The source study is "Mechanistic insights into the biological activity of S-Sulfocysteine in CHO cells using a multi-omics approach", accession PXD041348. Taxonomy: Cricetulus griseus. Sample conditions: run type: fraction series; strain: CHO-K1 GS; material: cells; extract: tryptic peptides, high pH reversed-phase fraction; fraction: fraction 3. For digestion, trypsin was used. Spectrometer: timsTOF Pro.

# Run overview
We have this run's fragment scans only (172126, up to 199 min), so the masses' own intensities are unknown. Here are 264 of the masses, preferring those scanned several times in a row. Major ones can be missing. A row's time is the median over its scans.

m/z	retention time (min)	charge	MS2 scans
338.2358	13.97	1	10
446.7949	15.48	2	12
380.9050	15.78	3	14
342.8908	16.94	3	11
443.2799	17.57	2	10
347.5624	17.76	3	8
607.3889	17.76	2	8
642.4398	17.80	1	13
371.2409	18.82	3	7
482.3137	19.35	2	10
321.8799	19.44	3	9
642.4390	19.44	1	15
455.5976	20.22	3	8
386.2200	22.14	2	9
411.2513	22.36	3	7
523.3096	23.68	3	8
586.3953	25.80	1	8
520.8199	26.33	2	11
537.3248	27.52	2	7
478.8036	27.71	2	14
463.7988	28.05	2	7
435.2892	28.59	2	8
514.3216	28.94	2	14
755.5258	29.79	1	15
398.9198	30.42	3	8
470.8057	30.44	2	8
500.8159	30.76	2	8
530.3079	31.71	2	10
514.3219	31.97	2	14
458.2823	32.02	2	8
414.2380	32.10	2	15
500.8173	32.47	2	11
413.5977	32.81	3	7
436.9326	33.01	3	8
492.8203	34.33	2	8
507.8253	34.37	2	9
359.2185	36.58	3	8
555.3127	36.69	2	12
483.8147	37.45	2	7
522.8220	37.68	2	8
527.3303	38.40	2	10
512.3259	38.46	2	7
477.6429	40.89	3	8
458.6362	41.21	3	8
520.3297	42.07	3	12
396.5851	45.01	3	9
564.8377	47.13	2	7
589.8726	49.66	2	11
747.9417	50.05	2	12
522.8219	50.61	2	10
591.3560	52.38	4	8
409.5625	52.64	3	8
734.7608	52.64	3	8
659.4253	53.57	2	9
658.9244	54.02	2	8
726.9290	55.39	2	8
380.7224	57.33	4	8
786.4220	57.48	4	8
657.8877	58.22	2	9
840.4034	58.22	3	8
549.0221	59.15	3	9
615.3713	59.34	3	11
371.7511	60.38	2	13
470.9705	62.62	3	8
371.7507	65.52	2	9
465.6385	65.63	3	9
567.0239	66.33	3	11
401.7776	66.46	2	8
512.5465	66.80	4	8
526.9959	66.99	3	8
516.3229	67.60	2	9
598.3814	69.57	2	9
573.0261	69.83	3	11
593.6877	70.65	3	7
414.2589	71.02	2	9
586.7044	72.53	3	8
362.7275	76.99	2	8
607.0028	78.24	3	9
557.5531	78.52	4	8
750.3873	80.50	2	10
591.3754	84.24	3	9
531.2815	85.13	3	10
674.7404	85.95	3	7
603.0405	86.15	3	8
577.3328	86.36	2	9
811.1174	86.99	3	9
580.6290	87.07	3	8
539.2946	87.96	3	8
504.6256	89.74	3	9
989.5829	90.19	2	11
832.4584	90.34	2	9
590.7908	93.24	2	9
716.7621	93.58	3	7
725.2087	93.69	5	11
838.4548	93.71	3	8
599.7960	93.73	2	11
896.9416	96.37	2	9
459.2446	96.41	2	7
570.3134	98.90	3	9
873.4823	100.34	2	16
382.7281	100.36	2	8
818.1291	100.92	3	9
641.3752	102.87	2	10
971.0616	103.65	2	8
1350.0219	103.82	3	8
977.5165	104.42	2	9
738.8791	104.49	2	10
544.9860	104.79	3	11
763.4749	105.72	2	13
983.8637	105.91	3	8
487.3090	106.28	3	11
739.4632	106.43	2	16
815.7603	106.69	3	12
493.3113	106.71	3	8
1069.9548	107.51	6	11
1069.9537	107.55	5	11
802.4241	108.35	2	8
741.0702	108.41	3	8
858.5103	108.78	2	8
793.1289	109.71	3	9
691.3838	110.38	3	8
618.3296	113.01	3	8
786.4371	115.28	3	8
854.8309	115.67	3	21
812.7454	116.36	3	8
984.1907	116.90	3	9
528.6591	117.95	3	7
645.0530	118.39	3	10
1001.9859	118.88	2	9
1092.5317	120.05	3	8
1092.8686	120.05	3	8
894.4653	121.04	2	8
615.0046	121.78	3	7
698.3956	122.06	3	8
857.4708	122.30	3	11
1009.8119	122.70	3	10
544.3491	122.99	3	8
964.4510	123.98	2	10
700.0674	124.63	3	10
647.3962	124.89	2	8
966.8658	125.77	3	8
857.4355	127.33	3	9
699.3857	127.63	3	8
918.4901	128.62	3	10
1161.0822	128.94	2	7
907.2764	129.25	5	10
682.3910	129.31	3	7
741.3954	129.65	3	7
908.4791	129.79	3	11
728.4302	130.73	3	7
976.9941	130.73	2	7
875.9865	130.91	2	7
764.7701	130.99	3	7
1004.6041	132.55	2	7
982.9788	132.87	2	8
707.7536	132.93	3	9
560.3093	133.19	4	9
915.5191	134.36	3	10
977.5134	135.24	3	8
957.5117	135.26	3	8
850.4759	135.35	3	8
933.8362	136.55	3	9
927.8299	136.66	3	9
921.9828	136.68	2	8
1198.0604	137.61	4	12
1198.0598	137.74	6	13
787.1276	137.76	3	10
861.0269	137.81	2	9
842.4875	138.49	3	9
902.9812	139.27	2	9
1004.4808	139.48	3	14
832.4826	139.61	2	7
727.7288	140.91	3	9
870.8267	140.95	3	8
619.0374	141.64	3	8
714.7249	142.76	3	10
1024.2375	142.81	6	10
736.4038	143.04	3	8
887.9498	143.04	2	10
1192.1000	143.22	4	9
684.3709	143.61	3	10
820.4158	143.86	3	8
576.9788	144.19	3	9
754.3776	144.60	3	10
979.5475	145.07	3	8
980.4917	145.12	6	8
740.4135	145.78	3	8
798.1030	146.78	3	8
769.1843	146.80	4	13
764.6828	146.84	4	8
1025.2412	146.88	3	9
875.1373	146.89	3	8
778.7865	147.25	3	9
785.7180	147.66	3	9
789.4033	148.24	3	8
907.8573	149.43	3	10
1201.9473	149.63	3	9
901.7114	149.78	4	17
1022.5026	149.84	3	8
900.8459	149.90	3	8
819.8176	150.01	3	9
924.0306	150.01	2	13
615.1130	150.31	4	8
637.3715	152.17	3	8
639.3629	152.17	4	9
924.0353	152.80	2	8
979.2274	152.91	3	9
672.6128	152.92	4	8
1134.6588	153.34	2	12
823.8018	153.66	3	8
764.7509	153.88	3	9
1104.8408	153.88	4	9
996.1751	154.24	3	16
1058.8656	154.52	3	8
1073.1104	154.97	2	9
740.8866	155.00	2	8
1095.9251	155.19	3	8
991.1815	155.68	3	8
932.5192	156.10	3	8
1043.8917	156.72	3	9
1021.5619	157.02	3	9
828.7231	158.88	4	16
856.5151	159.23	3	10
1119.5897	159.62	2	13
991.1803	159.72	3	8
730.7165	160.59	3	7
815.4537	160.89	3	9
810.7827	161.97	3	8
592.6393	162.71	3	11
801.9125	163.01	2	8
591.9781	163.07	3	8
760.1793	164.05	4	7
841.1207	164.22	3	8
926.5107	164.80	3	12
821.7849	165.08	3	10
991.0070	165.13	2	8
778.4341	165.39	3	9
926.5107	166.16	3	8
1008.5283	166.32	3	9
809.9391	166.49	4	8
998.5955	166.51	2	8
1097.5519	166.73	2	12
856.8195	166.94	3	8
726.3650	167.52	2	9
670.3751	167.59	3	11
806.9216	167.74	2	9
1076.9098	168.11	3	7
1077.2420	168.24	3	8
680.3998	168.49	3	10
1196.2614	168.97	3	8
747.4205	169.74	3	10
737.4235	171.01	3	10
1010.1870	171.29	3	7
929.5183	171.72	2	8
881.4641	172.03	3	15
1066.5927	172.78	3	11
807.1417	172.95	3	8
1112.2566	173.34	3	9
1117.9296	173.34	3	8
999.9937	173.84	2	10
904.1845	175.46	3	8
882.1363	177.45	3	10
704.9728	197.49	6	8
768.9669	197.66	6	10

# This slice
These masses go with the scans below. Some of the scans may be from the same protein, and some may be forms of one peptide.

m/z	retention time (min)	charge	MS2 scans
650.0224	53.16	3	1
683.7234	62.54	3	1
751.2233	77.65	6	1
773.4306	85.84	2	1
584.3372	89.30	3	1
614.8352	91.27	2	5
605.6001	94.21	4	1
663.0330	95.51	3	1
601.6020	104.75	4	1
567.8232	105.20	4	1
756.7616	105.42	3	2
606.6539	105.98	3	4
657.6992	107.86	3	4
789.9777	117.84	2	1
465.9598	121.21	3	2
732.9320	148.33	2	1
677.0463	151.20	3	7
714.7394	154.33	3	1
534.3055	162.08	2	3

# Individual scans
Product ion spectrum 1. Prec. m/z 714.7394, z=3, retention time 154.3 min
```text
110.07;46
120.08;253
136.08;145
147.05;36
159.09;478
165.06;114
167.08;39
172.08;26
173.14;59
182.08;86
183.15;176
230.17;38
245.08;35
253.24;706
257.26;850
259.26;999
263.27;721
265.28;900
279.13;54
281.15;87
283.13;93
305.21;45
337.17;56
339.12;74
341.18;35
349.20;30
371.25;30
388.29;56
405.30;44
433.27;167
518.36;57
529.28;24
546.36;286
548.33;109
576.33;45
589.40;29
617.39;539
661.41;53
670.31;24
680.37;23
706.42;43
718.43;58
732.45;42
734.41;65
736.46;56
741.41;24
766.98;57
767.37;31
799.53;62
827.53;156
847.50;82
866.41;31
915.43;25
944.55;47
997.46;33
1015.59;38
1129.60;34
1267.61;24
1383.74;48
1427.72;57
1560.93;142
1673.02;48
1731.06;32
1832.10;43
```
Peak assignments:
136.08  imm. Y
159.09  imm. W
182.08  y1
283.13  y2
305.21  whole tag
433.27  b1
518.36  a2
546.36  b2
589.40  a3
617.39  b3
734.41  int WDK[TMTpro]
799.53  a5
827.53  b5
847.50  int IWDK[TMTpro]
944.55  int PIWDK[TMTpro]
1129.60  y7
1560.93  b8
1731.06  b10
Interpretation: [TMTpro]-QLAPIWDK[TMTpro]LGETY (prob. 99%)

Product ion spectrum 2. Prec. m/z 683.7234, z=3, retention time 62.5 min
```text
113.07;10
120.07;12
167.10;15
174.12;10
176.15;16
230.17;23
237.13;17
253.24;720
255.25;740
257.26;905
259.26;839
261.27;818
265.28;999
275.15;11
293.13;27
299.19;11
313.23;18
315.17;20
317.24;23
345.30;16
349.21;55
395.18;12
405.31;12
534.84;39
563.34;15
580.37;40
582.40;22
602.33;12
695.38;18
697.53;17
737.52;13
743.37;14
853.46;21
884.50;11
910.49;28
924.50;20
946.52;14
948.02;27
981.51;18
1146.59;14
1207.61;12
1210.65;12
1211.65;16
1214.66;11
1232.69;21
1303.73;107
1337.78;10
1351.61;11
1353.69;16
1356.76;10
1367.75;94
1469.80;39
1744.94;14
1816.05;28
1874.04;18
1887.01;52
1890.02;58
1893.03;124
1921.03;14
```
Peak assignments:
563.34  b5 2+
580.37  y2
695.38  y3
737.52  b1
853.46  y5
924.50  y6
981.51  y7
1469.80  b9
Interpretation: [TMTpro]-K[TMTpro]AMEGAGTDEK[TMTpro] (prob. 90%)

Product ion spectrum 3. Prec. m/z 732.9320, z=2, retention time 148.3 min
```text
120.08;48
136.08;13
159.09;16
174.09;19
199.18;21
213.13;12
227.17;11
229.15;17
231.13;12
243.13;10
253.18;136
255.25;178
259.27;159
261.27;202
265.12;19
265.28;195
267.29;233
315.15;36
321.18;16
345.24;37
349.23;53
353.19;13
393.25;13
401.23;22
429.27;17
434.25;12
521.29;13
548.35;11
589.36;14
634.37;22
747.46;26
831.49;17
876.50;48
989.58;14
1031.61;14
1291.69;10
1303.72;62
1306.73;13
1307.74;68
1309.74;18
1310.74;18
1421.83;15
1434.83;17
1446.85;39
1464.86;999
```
Peak assignments:
434.25  b1
521.29  b2
589.36  y5
634.37  b3
747.46  b4
831.49  y7
876.50  b5
989.58  b6
1031.61  y9
1464.86  p
Interpretation: [TMTpro]-ESILELITSR (prob. 90%)

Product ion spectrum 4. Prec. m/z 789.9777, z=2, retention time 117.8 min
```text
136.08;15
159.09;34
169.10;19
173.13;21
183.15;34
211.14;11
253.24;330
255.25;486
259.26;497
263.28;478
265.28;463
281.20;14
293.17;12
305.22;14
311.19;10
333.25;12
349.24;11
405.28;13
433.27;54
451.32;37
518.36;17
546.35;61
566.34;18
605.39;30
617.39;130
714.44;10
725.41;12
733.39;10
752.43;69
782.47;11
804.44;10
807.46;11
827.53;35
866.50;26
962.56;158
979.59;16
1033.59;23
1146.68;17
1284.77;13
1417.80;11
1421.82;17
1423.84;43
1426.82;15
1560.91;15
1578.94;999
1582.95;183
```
Compared with scan 1, the neutral mass is about 563.26 Da lighter. Shared peaks include scan 1's b1, b2, b3 and b5. Moved by the same mass: that scan's y7 to 566.34 (y2 here).
Peak assignments:
305.22  whole tag
433.27  b1
451.32  y1
518.36  a2
546.35  b2
566.34  y2
617.39  b3
714.44  b4
752.43  y3
827.53  b5
962.56  y5
1033.59  y6
1146.68  y7
1578.94  p
Interpretation: [TMTpro]-QLAPIWDK[TMTpro] (prob. 90%)

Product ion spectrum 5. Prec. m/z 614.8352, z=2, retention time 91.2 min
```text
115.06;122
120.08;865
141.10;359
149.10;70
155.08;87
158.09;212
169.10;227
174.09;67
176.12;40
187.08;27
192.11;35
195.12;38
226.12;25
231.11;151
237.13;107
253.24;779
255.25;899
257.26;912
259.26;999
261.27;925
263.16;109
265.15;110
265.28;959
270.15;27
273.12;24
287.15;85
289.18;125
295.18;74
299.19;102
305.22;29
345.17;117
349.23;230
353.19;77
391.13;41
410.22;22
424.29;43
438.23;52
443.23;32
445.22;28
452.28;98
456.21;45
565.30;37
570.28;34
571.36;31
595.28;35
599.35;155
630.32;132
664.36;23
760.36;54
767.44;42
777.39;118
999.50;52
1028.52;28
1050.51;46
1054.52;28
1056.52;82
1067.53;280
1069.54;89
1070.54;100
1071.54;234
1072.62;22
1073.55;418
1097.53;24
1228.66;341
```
Peak assignments:
120.08  imm. F
158.09  y1-NH3
273.12  y2-NH3
305.22  whole tag
424.29  a1
452.28  b1
571.36  a2
599.35  b2
630.32  y6
760.36  y7-NH3
767.44  b4
777.39  y7
1228.66  p
Interpretation: [TMTpro]-FFPATADR (prob. 90%)

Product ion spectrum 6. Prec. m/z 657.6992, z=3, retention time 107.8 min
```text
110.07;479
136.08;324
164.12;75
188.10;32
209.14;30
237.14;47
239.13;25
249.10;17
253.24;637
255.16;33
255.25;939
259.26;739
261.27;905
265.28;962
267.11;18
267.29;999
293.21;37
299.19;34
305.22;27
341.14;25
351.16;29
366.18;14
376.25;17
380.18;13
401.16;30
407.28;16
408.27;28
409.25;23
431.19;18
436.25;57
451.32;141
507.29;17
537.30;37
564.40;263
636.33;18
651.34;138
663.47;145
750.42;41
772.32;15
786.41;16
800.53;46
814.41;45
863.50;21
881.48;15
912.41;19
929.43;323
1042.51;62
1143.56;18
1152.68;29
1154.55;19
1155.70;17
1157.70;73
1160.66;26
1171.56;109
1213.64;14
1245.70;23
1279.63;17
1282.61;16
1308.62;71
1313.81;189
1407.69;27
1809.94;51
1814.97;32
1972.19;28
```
Peak assignments:
110.07  imm. H
136.08  imm. Y
366.18  int EHV
436.25  b1
451.32  y1
537.30  b2
564.40  y2
651.34  b3
663.47  y3
786.41  a4
800.53  y4
814.41  b4
912.41  b5-NH3
929.43  b5
1042.51  b6
1143.56  a7
1171.56  b7
1308.62  b8
1407.69  b9
Interpretation: [TMTpro]-MTNYDIEHVIK[TMTpro] (prob. 99%)

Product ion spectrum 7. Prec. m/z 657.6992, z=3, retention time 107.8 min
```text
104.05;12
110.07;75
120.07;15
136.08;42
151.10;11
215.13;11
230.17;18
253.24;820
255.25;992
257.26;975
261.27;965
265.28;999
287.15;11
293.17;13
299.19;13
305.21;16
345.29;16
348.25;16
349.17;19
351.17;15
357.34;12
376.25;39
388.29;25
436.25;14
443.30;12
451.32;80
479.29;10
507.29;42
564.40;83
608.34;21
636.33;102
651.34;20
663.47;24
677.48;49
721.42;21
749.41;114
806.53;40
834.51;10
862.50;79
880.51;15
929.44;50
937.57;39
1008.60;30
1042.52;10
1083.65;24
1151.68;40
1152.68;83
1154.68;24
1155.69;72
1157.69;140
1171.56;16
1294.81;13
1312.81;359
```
The same precursor as scan 6 and at about the same time. Recurring here: scan 6's b1, b3, b5, b6, b7, y1, y2 and y3.
Peak assignments:
104.05  imm. M
110.07  imm. H
136.08  imm. Y
305.21  whole tag
436.25  b1
451.32  y1
564.40  y2
651.34  b3
663.47  y3
929.44  b5
1042.52  b6
1157.69  y7
1171.56  b7
Interpretation: [TMTpro]-MTNYDIEHVIK[TMTpro] (prob. 90%)

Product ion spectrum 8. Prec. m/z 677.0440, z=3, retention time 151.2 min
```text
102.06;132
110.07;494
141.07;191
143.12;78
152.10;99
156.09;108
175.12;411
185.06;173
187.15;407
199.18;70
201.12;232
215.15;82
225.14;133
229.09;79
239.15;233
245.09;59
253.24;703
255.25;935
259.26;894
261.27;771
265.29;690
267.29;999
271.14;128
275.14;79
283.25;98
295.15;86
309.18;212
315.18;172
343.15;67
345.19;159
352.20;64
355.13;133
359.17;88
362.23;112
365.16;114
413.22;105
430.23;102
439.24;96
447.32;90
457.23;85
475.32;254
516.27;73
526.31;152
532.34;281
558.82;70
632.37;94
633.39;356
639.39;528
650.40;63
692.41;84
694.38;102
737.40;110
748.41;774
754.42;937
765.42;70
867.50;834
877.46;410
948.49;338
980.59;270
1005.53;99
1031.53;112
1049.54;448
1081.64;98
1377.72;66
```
Peak assignments:
102.06  imm. E
110.07  imm. H
175.12  y1
295.15  y2-NH3
362.23  b1
413.22  y3
447.32  a2
475.32  b2
526.31  y4
532.34  b3
633.39  b4
639.39  y5
737.40  y6-NH3
748.41  b5
754.42  y6
867.50  y7
877.46  b6
948.49  b7
980.59  y8
1031.53  b8-H2O
1049.54  b8
1081.64  y9
Interpretation: [TMTpro]-GIGTDEATIIDIITHR (prob. 99%)

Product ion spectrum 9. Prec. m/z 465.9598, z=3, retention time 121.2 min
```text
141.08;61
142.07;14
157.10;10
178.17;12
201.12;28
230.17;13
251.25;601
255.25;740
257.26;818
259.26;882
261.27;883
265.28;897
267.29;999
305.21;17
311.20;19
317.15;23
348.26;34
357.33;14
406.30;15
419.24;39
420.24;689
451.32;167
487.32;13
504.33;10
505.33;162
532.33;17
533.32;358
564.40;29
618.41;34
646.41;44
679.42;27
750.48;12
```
Peak assignments:
305.21  whole tag
420.24  b1
451.32  y1
505.33  a2
533.32  b2
564.40  y2
618.41  a3
646.41  b3
679.42  y3
750.48  y4
Interpretation: [TMTpro]-DLIADLK[TMTpro] (prob. 99%)

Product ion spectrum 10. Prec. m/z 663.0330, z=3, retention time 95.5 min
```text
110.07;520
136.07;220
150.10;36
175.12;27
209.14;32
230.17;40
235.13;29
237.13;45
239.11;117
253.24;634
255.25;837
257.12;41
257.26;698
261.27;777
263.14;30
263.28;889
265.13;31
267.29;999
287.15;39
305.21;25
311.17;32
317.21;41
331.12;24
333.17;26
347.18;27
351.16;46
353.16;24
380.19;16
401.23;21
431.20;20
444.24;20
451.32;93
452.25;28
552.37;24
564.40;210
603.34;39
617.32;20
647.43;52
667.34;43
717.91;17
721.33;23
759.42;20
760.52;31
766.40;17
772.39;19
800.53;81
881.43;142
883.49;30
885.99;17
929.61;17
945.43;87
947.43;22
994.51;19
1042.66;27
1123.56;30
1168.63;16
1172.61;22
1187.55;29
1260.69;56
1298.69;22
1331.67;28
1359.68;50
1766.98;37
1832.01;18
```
Compared with scan 6, this peptide measures about 16.00 Da heavier. Recurring here: that scan's y1, y2 and y4. Shifted by that mass: scan 6's b1 to 452.25, b3 to 667.34, b5 to 945.43, b7 to 1187.55.
Peak assignments:
110.07  imm. H
136.07  imm. Y
451.32  y1
452.25  b1
564.40  y2
603.34  b3-CH4SO
667.34  b3
717.91  y9 2+
759.42  y10-H2O 2+
800.53  y4
881.43  b5-CH4SO
945.43  b5
1042.66  y6
1123.56  b7-CH4SO
1187.55  b7
1359.68  b9-CH4SO
Interpretation: [TMTpro]-M[Oxidation]TNYDIEHVIK[TMTpro] (prob. 99%)

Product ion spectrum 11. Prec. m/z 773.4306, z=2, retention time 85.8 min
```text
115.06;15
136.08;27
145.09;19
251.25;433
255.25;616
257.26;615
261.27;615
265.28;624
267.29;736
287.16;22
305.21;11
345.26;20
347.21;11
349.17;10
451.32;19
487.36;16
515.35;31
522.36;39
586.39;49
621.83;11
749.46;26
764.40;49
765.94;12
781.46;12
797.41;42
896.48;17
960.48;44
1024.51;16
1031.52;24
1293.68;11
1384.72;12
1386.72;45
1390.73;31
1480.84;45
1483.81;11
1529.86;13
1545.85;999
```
Peak assignments:
136.08  imm. Y
305.21  whole tag
451.32  y1
487.36  a2
515.35  b2
522.36  y2
586.39  b3
749.46  b4
797.41  y4
960.48  y5
1024.51  b6
1031.52  y6
1545.85  p
Interpretation: [TMTpro]-PLAYC[Carbamidomethyl]DAK[TMTpro] (prob. 80%)

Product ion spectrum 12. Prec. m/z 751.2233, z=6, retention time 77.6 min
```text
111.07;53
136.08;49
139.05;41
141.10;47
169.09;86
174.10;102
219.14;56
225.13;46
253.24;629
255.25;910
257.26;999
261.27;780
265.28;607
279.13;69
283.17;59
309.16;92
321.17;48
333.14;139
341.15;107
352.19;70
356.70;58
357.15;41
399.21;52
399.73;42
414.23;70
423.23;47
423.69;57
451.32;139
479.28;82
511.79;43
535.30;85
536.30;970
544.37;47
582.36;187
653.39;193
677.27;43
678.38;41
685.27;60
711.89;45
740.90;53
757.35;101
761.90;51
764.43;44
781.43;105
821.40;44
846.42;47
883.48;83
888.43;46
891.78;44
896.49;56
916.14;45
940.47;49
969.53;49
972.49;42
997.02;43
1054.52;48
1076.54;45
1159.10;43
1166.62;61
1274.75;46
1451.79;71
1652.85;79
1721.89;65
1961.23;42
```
Peak assignments: -
Interpretation: unknown

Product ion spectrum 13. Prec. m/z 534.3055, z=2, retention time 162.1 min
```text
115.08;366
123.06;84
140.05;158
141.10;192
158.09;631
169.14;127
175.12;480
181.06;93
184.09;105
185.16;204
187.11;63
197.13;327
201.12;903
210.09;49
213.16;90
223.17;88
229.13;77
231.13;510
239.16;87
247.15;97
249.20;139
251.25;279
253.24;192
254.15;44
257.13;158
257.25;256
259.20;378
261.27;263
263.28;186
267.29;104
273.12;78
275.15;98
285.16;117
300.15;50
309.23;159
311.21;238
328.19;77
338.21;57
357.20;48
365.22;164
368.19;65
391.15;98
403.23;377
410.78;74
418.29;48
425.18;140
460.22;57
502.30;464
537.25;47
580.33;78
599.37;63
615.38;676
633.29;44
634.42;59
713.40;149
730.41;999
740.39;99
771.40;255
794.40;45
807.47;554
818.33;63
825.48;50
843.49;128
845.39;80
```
Peak assignments: -
Interpretation: unidentified

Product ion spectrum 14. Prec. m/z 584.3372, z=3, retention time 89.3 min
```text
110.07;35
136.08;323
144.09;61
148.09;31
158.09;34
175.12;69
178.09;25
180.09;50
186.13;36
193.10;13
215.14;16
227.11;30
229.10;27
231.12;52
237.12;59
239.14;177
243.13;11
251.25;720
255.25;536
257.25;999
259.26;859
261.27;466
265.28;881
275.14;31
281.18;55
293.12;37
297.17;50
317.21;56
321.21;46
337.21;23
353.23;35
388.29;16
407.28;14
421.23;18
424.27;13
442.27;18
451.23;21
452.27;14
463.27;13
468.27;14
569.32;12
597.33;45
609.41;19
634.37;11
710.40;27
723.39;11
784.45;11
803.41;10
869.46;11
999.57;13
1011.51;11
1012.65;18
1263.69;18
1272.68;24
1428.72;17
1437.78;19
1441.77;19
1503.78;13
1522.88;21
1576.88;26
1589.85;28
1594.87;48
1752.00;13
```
Peak assignments:
136.08  imm. Y
158.09  y1-NH3
442.27  y4 2+
451.23  y3
468.27  b1
569.32  a2
597.33  b2
710.40  b3
1576.88  b8
Interpretation: [TMTpro]-YELTGK[TMTpro]FER (prob. 90%)

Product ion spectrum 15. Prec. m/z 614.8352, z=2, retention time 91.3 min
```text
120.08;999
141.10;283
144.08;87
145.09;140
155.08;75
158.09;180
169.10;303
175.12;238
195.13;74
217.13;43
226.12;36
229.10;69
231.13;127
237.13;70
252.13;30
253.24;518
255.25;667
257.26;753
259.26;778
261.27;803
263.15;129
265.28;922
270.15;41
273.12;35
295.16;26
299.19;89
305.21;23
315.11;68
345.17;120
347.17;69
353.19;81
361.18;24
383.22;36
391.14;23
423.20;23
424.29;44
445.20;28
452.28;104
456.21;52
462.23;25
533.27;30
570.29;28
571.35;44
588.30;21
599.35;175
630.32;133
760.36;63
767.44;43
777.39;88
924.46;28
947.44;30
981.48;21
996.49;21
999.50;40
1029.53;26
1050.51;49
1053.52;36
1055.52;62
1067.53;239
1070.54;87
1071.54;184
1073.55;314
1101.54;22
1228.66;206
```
Same precursor as scan 5 and at about the same time. The peaks in common include scan 5's b1, b2, b4, y6 and y7.
Peak assignments:
120.08  imm. F
158.09  y1-NH3
175.12  y1
252.13  int PAT-H2O
270.15  int PAT
273.12  y2-NH3
305.21  whole tag
361.18  y3
424.29  a1
445.20  y4-NH3
452.28  b1
456.21  int PATAD
462.23  y4
533.27  y5
571.35  a2
599.35  b2
630.32  y6
760.36  y7-NH3
767.44  b4
777.39  y7
1228.66  p
Interpretation: [TMTpro]-FFPATADR (prob. 99%)

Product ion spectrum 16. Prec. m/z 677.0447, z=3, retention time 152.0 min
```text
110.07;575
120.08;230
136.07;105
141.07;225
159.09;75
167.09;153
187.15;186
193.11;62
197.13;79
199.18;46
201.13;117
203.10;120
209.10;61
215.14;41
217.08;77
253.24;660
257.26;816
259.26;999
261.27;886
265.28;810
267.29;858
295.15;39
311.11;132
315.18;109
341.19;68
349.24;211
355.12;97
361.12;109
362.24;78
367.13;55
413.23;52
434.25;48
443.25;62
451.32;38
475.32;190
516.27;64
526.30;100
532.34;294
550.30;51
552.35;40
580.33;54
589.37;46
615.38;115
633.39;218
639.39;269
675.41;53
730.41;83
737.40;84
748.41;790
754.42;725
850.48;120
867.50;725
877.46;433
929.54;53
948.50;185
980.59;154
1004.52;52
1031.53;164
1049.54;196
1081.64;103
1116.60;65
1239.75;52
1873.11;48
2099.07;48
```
Same precursor as scan 8. The peaks in common include that scan's b8, y3, y4, y5, y6, y7, y8 and y9.
Peak assignments:
110.07  imm. H
217.08  int TD
295.15  y2-NH3
362.24  b1
413.23  y3
434.25  y7 2+
475.32  b2
526.30  y4
532.34  b3
615.38  b4-H2O
633.39  b4
639.39  y5
730.41  b5-H2O
737.40  y6-NH3
748.41  b5
754.42  y6
850.48  y7-NH3
867.50  y7
877.46  b6
948.50  b7
980.59  y8
1031.53  b8-H2O
1049.54  b8
1081.64  y9
Interpretation: [TMTpro]-GIGTDEATIIDIITHR (prob. 99%)

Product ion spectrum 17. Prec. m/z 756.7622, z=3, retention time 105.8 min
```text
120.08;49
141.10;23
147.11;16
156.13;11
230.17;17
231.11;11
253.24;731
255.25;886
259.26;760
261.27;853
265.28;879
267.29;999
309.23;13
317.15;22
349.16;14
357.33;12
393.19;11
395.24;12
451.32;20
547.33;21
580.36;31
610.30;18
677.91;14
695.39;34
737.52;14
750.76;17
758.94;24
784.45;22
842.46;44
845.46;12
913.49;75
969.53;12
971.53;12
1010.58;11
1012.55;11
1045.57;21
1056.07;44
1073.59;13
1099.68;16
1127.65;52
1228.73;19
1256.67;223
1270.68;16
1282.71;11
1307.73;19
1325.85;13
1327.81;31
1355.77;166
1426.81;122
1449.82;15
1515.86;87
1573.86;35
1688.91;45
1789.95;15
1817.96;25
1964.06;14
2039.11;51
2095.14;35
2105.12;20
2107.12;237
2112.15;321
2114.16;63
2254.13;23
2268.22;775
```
Peak assignments:
120.08  imm. F
451.32  y1
580.36  y2
695.39  y3
737.52  b1
750.76  p-H2O 3+
842.46  y4
913.49  y5
1012.55  y6
1099.68  a4
1127.65  b4
1355.77  b6
1426.81  b7
1573.86  b8
1688.91  b9
1789.95  a10
1817.96  b10
Interpretation: [TMTpro]-K[TMTpro]NFEEVAFDEK[TMTpro] (prob. 90%)

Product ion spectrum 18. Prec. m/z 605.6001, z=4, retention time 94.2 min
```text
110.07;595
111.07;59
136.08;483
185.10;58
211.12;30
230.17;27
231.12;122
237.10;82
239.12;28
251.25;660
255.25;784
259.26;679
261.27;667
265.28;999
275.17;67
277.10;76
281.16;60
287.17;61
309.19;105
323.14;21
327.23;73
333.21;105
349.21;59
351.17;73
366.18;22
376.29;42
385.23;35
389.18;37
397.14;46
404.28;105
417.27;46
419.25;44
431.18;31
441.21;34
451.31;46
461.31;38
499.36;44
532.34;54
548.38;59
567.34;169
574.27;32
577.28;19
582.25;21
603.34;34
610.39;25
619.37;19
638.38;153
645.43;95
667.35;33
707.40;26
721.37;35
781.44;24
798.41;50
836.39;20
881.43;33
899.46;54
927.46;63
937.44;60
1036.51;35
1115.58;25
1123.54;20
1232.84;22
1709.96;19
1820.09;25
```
Peak assignments:
110.07  imm. H
136.08  imm. Y
548.38  y4 2+
603.34  b3-CH4SO
667.35  b3
881.43  b5-CH4SO
1232.84  y5
Interpretation: [TMTpro]-M[Oxidation]TNYDIEHVIK[TMTpro]K[TMTpro] (prob. 90%)

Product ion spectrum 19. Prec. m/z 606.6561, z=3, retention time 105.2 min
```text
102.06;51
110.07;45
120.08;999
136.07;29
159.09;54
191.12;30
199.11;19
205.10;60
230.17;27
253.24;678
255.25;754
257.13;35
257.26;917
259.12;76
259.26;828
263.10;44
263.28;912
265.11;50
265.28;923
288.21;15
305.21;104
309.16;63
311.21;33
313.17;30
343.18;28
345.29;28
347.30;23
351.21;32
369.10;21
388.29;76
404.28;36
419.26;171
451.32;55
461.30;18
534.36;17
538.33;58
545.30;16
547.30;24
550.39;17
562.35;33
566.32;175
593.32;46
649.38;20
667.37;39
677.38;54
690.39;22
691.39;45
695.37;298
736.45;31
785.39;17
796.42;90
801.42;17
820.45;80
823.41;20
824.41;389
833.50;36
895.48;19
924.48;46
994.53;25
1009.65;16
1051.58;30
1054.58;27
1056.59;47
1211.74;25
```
Peak assignments:
102.06  imm. E
120.08  imm. F
305.21  whole tag
419.26  b1
451.32  y1
538.33  a2
562.35  y2-H2O
566.32  b2
667.37  a3
677.38  y3
695.37  b3
796.42  a4
824.41  b4
895.48  y5
994.53  b6
Interpretation: [TMTpro]-NFEEVAFD[Dehydrated]EK[TMTpro] (prob. 70%) / [TMTpro]-NFEEVAFDE[Dehydrated]K[TMTpro] (prob. 20%)
Too few site-determining ions to place the modification firmly.

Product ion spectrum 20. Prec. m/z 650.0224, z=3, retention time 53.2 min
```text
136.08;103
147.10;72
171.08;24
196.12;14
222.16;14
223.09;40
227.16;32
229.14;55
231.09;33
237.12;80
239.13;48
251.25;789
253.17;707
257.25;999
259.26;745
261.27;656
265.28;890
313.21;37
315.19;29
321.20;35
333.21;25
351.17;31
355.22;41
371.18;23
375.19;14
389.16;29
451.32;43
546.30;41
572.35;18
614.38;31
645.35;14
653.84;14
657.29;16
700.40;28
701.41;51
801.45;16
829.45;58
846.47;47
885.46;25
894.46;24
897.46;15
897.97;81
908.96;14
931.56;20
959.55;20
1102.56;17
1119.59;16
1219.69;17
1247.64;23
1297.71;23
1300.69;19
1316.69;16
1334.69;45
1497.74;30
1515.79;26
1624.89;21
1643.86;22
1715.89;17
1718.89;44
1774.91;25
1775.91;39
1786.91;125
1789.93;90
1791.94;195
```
Peak assignments:
136.08  imm. Y
451.32  y1
572.35  b2-NH3
614.38  y2
700.40  b3-NH3
701.41  y3
829.45  b4-NH3
846.47  b4
931.56  a5
959.55  b5
1102.56  b6-NH3
1119.59  b6
1247.64  b7
1334.69  b8
1497.74  b9
1515.79  y9
Interpretation: [TMTpro]-QRQEIC[Carbamidomethyl]QSYK[TMTpro] (prob. 90%)

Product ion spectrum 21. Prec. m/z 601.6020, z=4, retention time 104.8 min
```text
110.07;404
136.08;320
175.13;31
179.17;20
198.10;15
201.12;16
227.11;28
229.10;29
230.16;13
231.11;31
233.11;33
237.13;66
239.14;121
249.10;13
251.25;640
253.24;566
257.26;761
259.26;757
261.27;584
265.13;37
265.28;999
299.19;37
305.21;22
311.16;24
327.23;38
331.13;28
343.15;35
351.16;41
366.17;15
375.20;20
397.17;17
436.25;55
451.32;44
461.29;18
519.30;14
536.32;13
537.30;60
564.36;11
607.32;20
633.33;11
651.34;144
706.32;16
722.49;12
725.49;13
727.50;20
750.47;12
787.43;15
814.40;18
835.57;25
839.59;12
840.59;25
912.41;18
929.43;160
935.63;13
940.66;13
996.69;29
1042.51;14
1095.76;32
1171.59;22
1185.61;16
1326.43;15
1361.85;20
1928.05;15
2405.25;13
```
Compared with scan 6, this peptide measures about 432.30 Da heavier. Shared peaks include that scan's b1, b2, b3, b4, b5, b6 and y1. Moved by the same mass: scan 6's y2 to 996.69 (y3 here), y3 to 1095.76 (y4 here).
Peak assignments:
110.07  imm. H
136.08  imm. Y
305.21  whole tag
366.17  int EHV
436.25  b1
451.32  y1
519.30  b2-H2O
537.30  b2
633.33  b3-H2O
651.34  b3
814.40  b4
912.41  b5-NH3
929.43  b5
996.69  y3
1042.51  b6
1095.76  y4
1361.85  y6
Interpretation: [TMTpro]-MTNYDIEHVIK[TMTpro]K[TMTpro] (prob. 99%)

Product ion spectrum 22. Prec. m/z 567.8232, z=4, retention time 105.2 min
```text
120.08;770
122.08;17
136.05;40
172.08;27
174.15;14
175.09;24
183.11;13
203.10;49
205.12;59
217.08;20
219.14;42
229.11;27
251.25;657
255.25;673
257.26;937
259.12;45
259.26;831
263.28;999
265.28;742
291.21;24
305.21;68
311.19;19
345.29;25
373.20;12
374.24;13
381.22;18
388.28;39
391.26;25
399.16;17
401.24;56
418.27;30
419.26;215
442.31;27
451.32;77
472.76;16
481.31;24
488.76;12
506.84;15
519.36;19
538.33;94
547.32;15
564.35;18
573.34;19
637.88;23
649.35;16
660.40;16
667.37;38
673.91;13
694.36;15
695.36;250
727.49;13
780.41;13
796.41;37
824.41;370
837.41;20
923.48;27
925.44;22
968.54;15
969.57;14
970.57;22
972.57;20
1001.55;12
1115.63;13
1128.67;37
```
Peak assignments:
120.08  imm. F
305.21  whole tag
391.26  a1
419.26  b1
442.31  y2 2+
451.32  y1
506.84  y3 2+
538.33  a2
564.35  y4 2+
637.88  y5 2+
667.37  a3
695.36  b3
824.41  b4
923.48  b5
Interpretation: [TMTpro]-NFEEVAFDEK[TMTpro]K[TMTpro] (prob. 99%)

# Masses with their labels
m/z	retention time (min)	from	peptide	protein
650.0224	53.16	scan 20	[TMTpro]-QRQEIC[Carbamidomethyl]QSYK[TMTpro]	Anxa6
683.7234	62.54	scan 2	[TMTpro]-K[TMTpro]AMEGAGTDEK[TMTpro]	Anxa6
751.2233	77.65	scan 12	not assigned	-
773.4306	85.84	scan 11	[TMTpro]-PLAYC[Carbamidomethyl]DAK[TMTpro] (uncertain)	Anxa6, if the peptide is right
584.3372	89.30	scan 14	[TMTpro]-YELTGK[TMTpro]FER	Anxa6
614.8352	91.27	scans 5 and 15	[TMTpro]-FFPATADR	P4HB
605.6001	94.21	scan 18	[TMTpro]-M[Oxidation]TNYDIEHVIK[TMTpro]K[TMTpro]	Anxa6
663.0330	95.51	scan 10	[TMTpro]-M[Oxidation]TNYDIEHVIK[TMTpro]	Anxa6
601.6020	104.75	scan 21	[TMTpro]-MTNYDIEHVIK[TMTpro]K[TMTpro]	Anxa6
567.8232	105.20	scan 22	[TMTpro]-NFEEVAFDEK[TMTpro]K[TMTpro]	P4HB
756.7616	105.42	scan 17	[TMTpro]-K[TMTpro]NFEEVAFDEK[TMTpro]	P4HB
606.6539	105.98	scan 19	[TMTpro]-NFEEVAFD[Dehydrated]EK[TMTpro] (site uncertain)	P4HB
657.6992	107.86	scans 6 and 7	[TMTpro]-MTNYDIEHVIK[TMTpro]	Anxa6
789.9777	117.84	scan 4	[TMTpro]-QLAPIWDK[TMTpro]	P4HB
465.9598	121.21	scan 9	[TMTpro]-DLIADLK[TMTpro]	Anxa6
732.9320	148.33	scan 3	[TMTpro]-ESILELITSR	Anxa6
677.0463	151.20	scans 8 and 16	[TMTpro]-GIGTDEATIIDIITHR	Anxa6
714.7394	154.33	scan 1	[TMTpro]-QLAPIWDK[TMTpro]LGETY	P4HB
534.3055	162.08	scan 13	not assigned	-

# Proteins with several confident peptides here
- Scans 1, 4, 5, 15, 17, 19 and 22: 6 peptides of Protein disulfide-isomerase (P4HB, Q8R4U2). These scans cover residues 377-388, 404-416 and 447-454 of its 509 residues.
- Scans 2, 3, 6, 7, 8, 9, 10, 14, 16, 18, 20 and 21: 8 peptides of Annexin (Anxa6, A0A8C2LS71). These scans cover residues 41-50, 54-63, 69-84, 378-393, 446-456 and 569-580 of its 673 residues. Scan 11 may belong here too.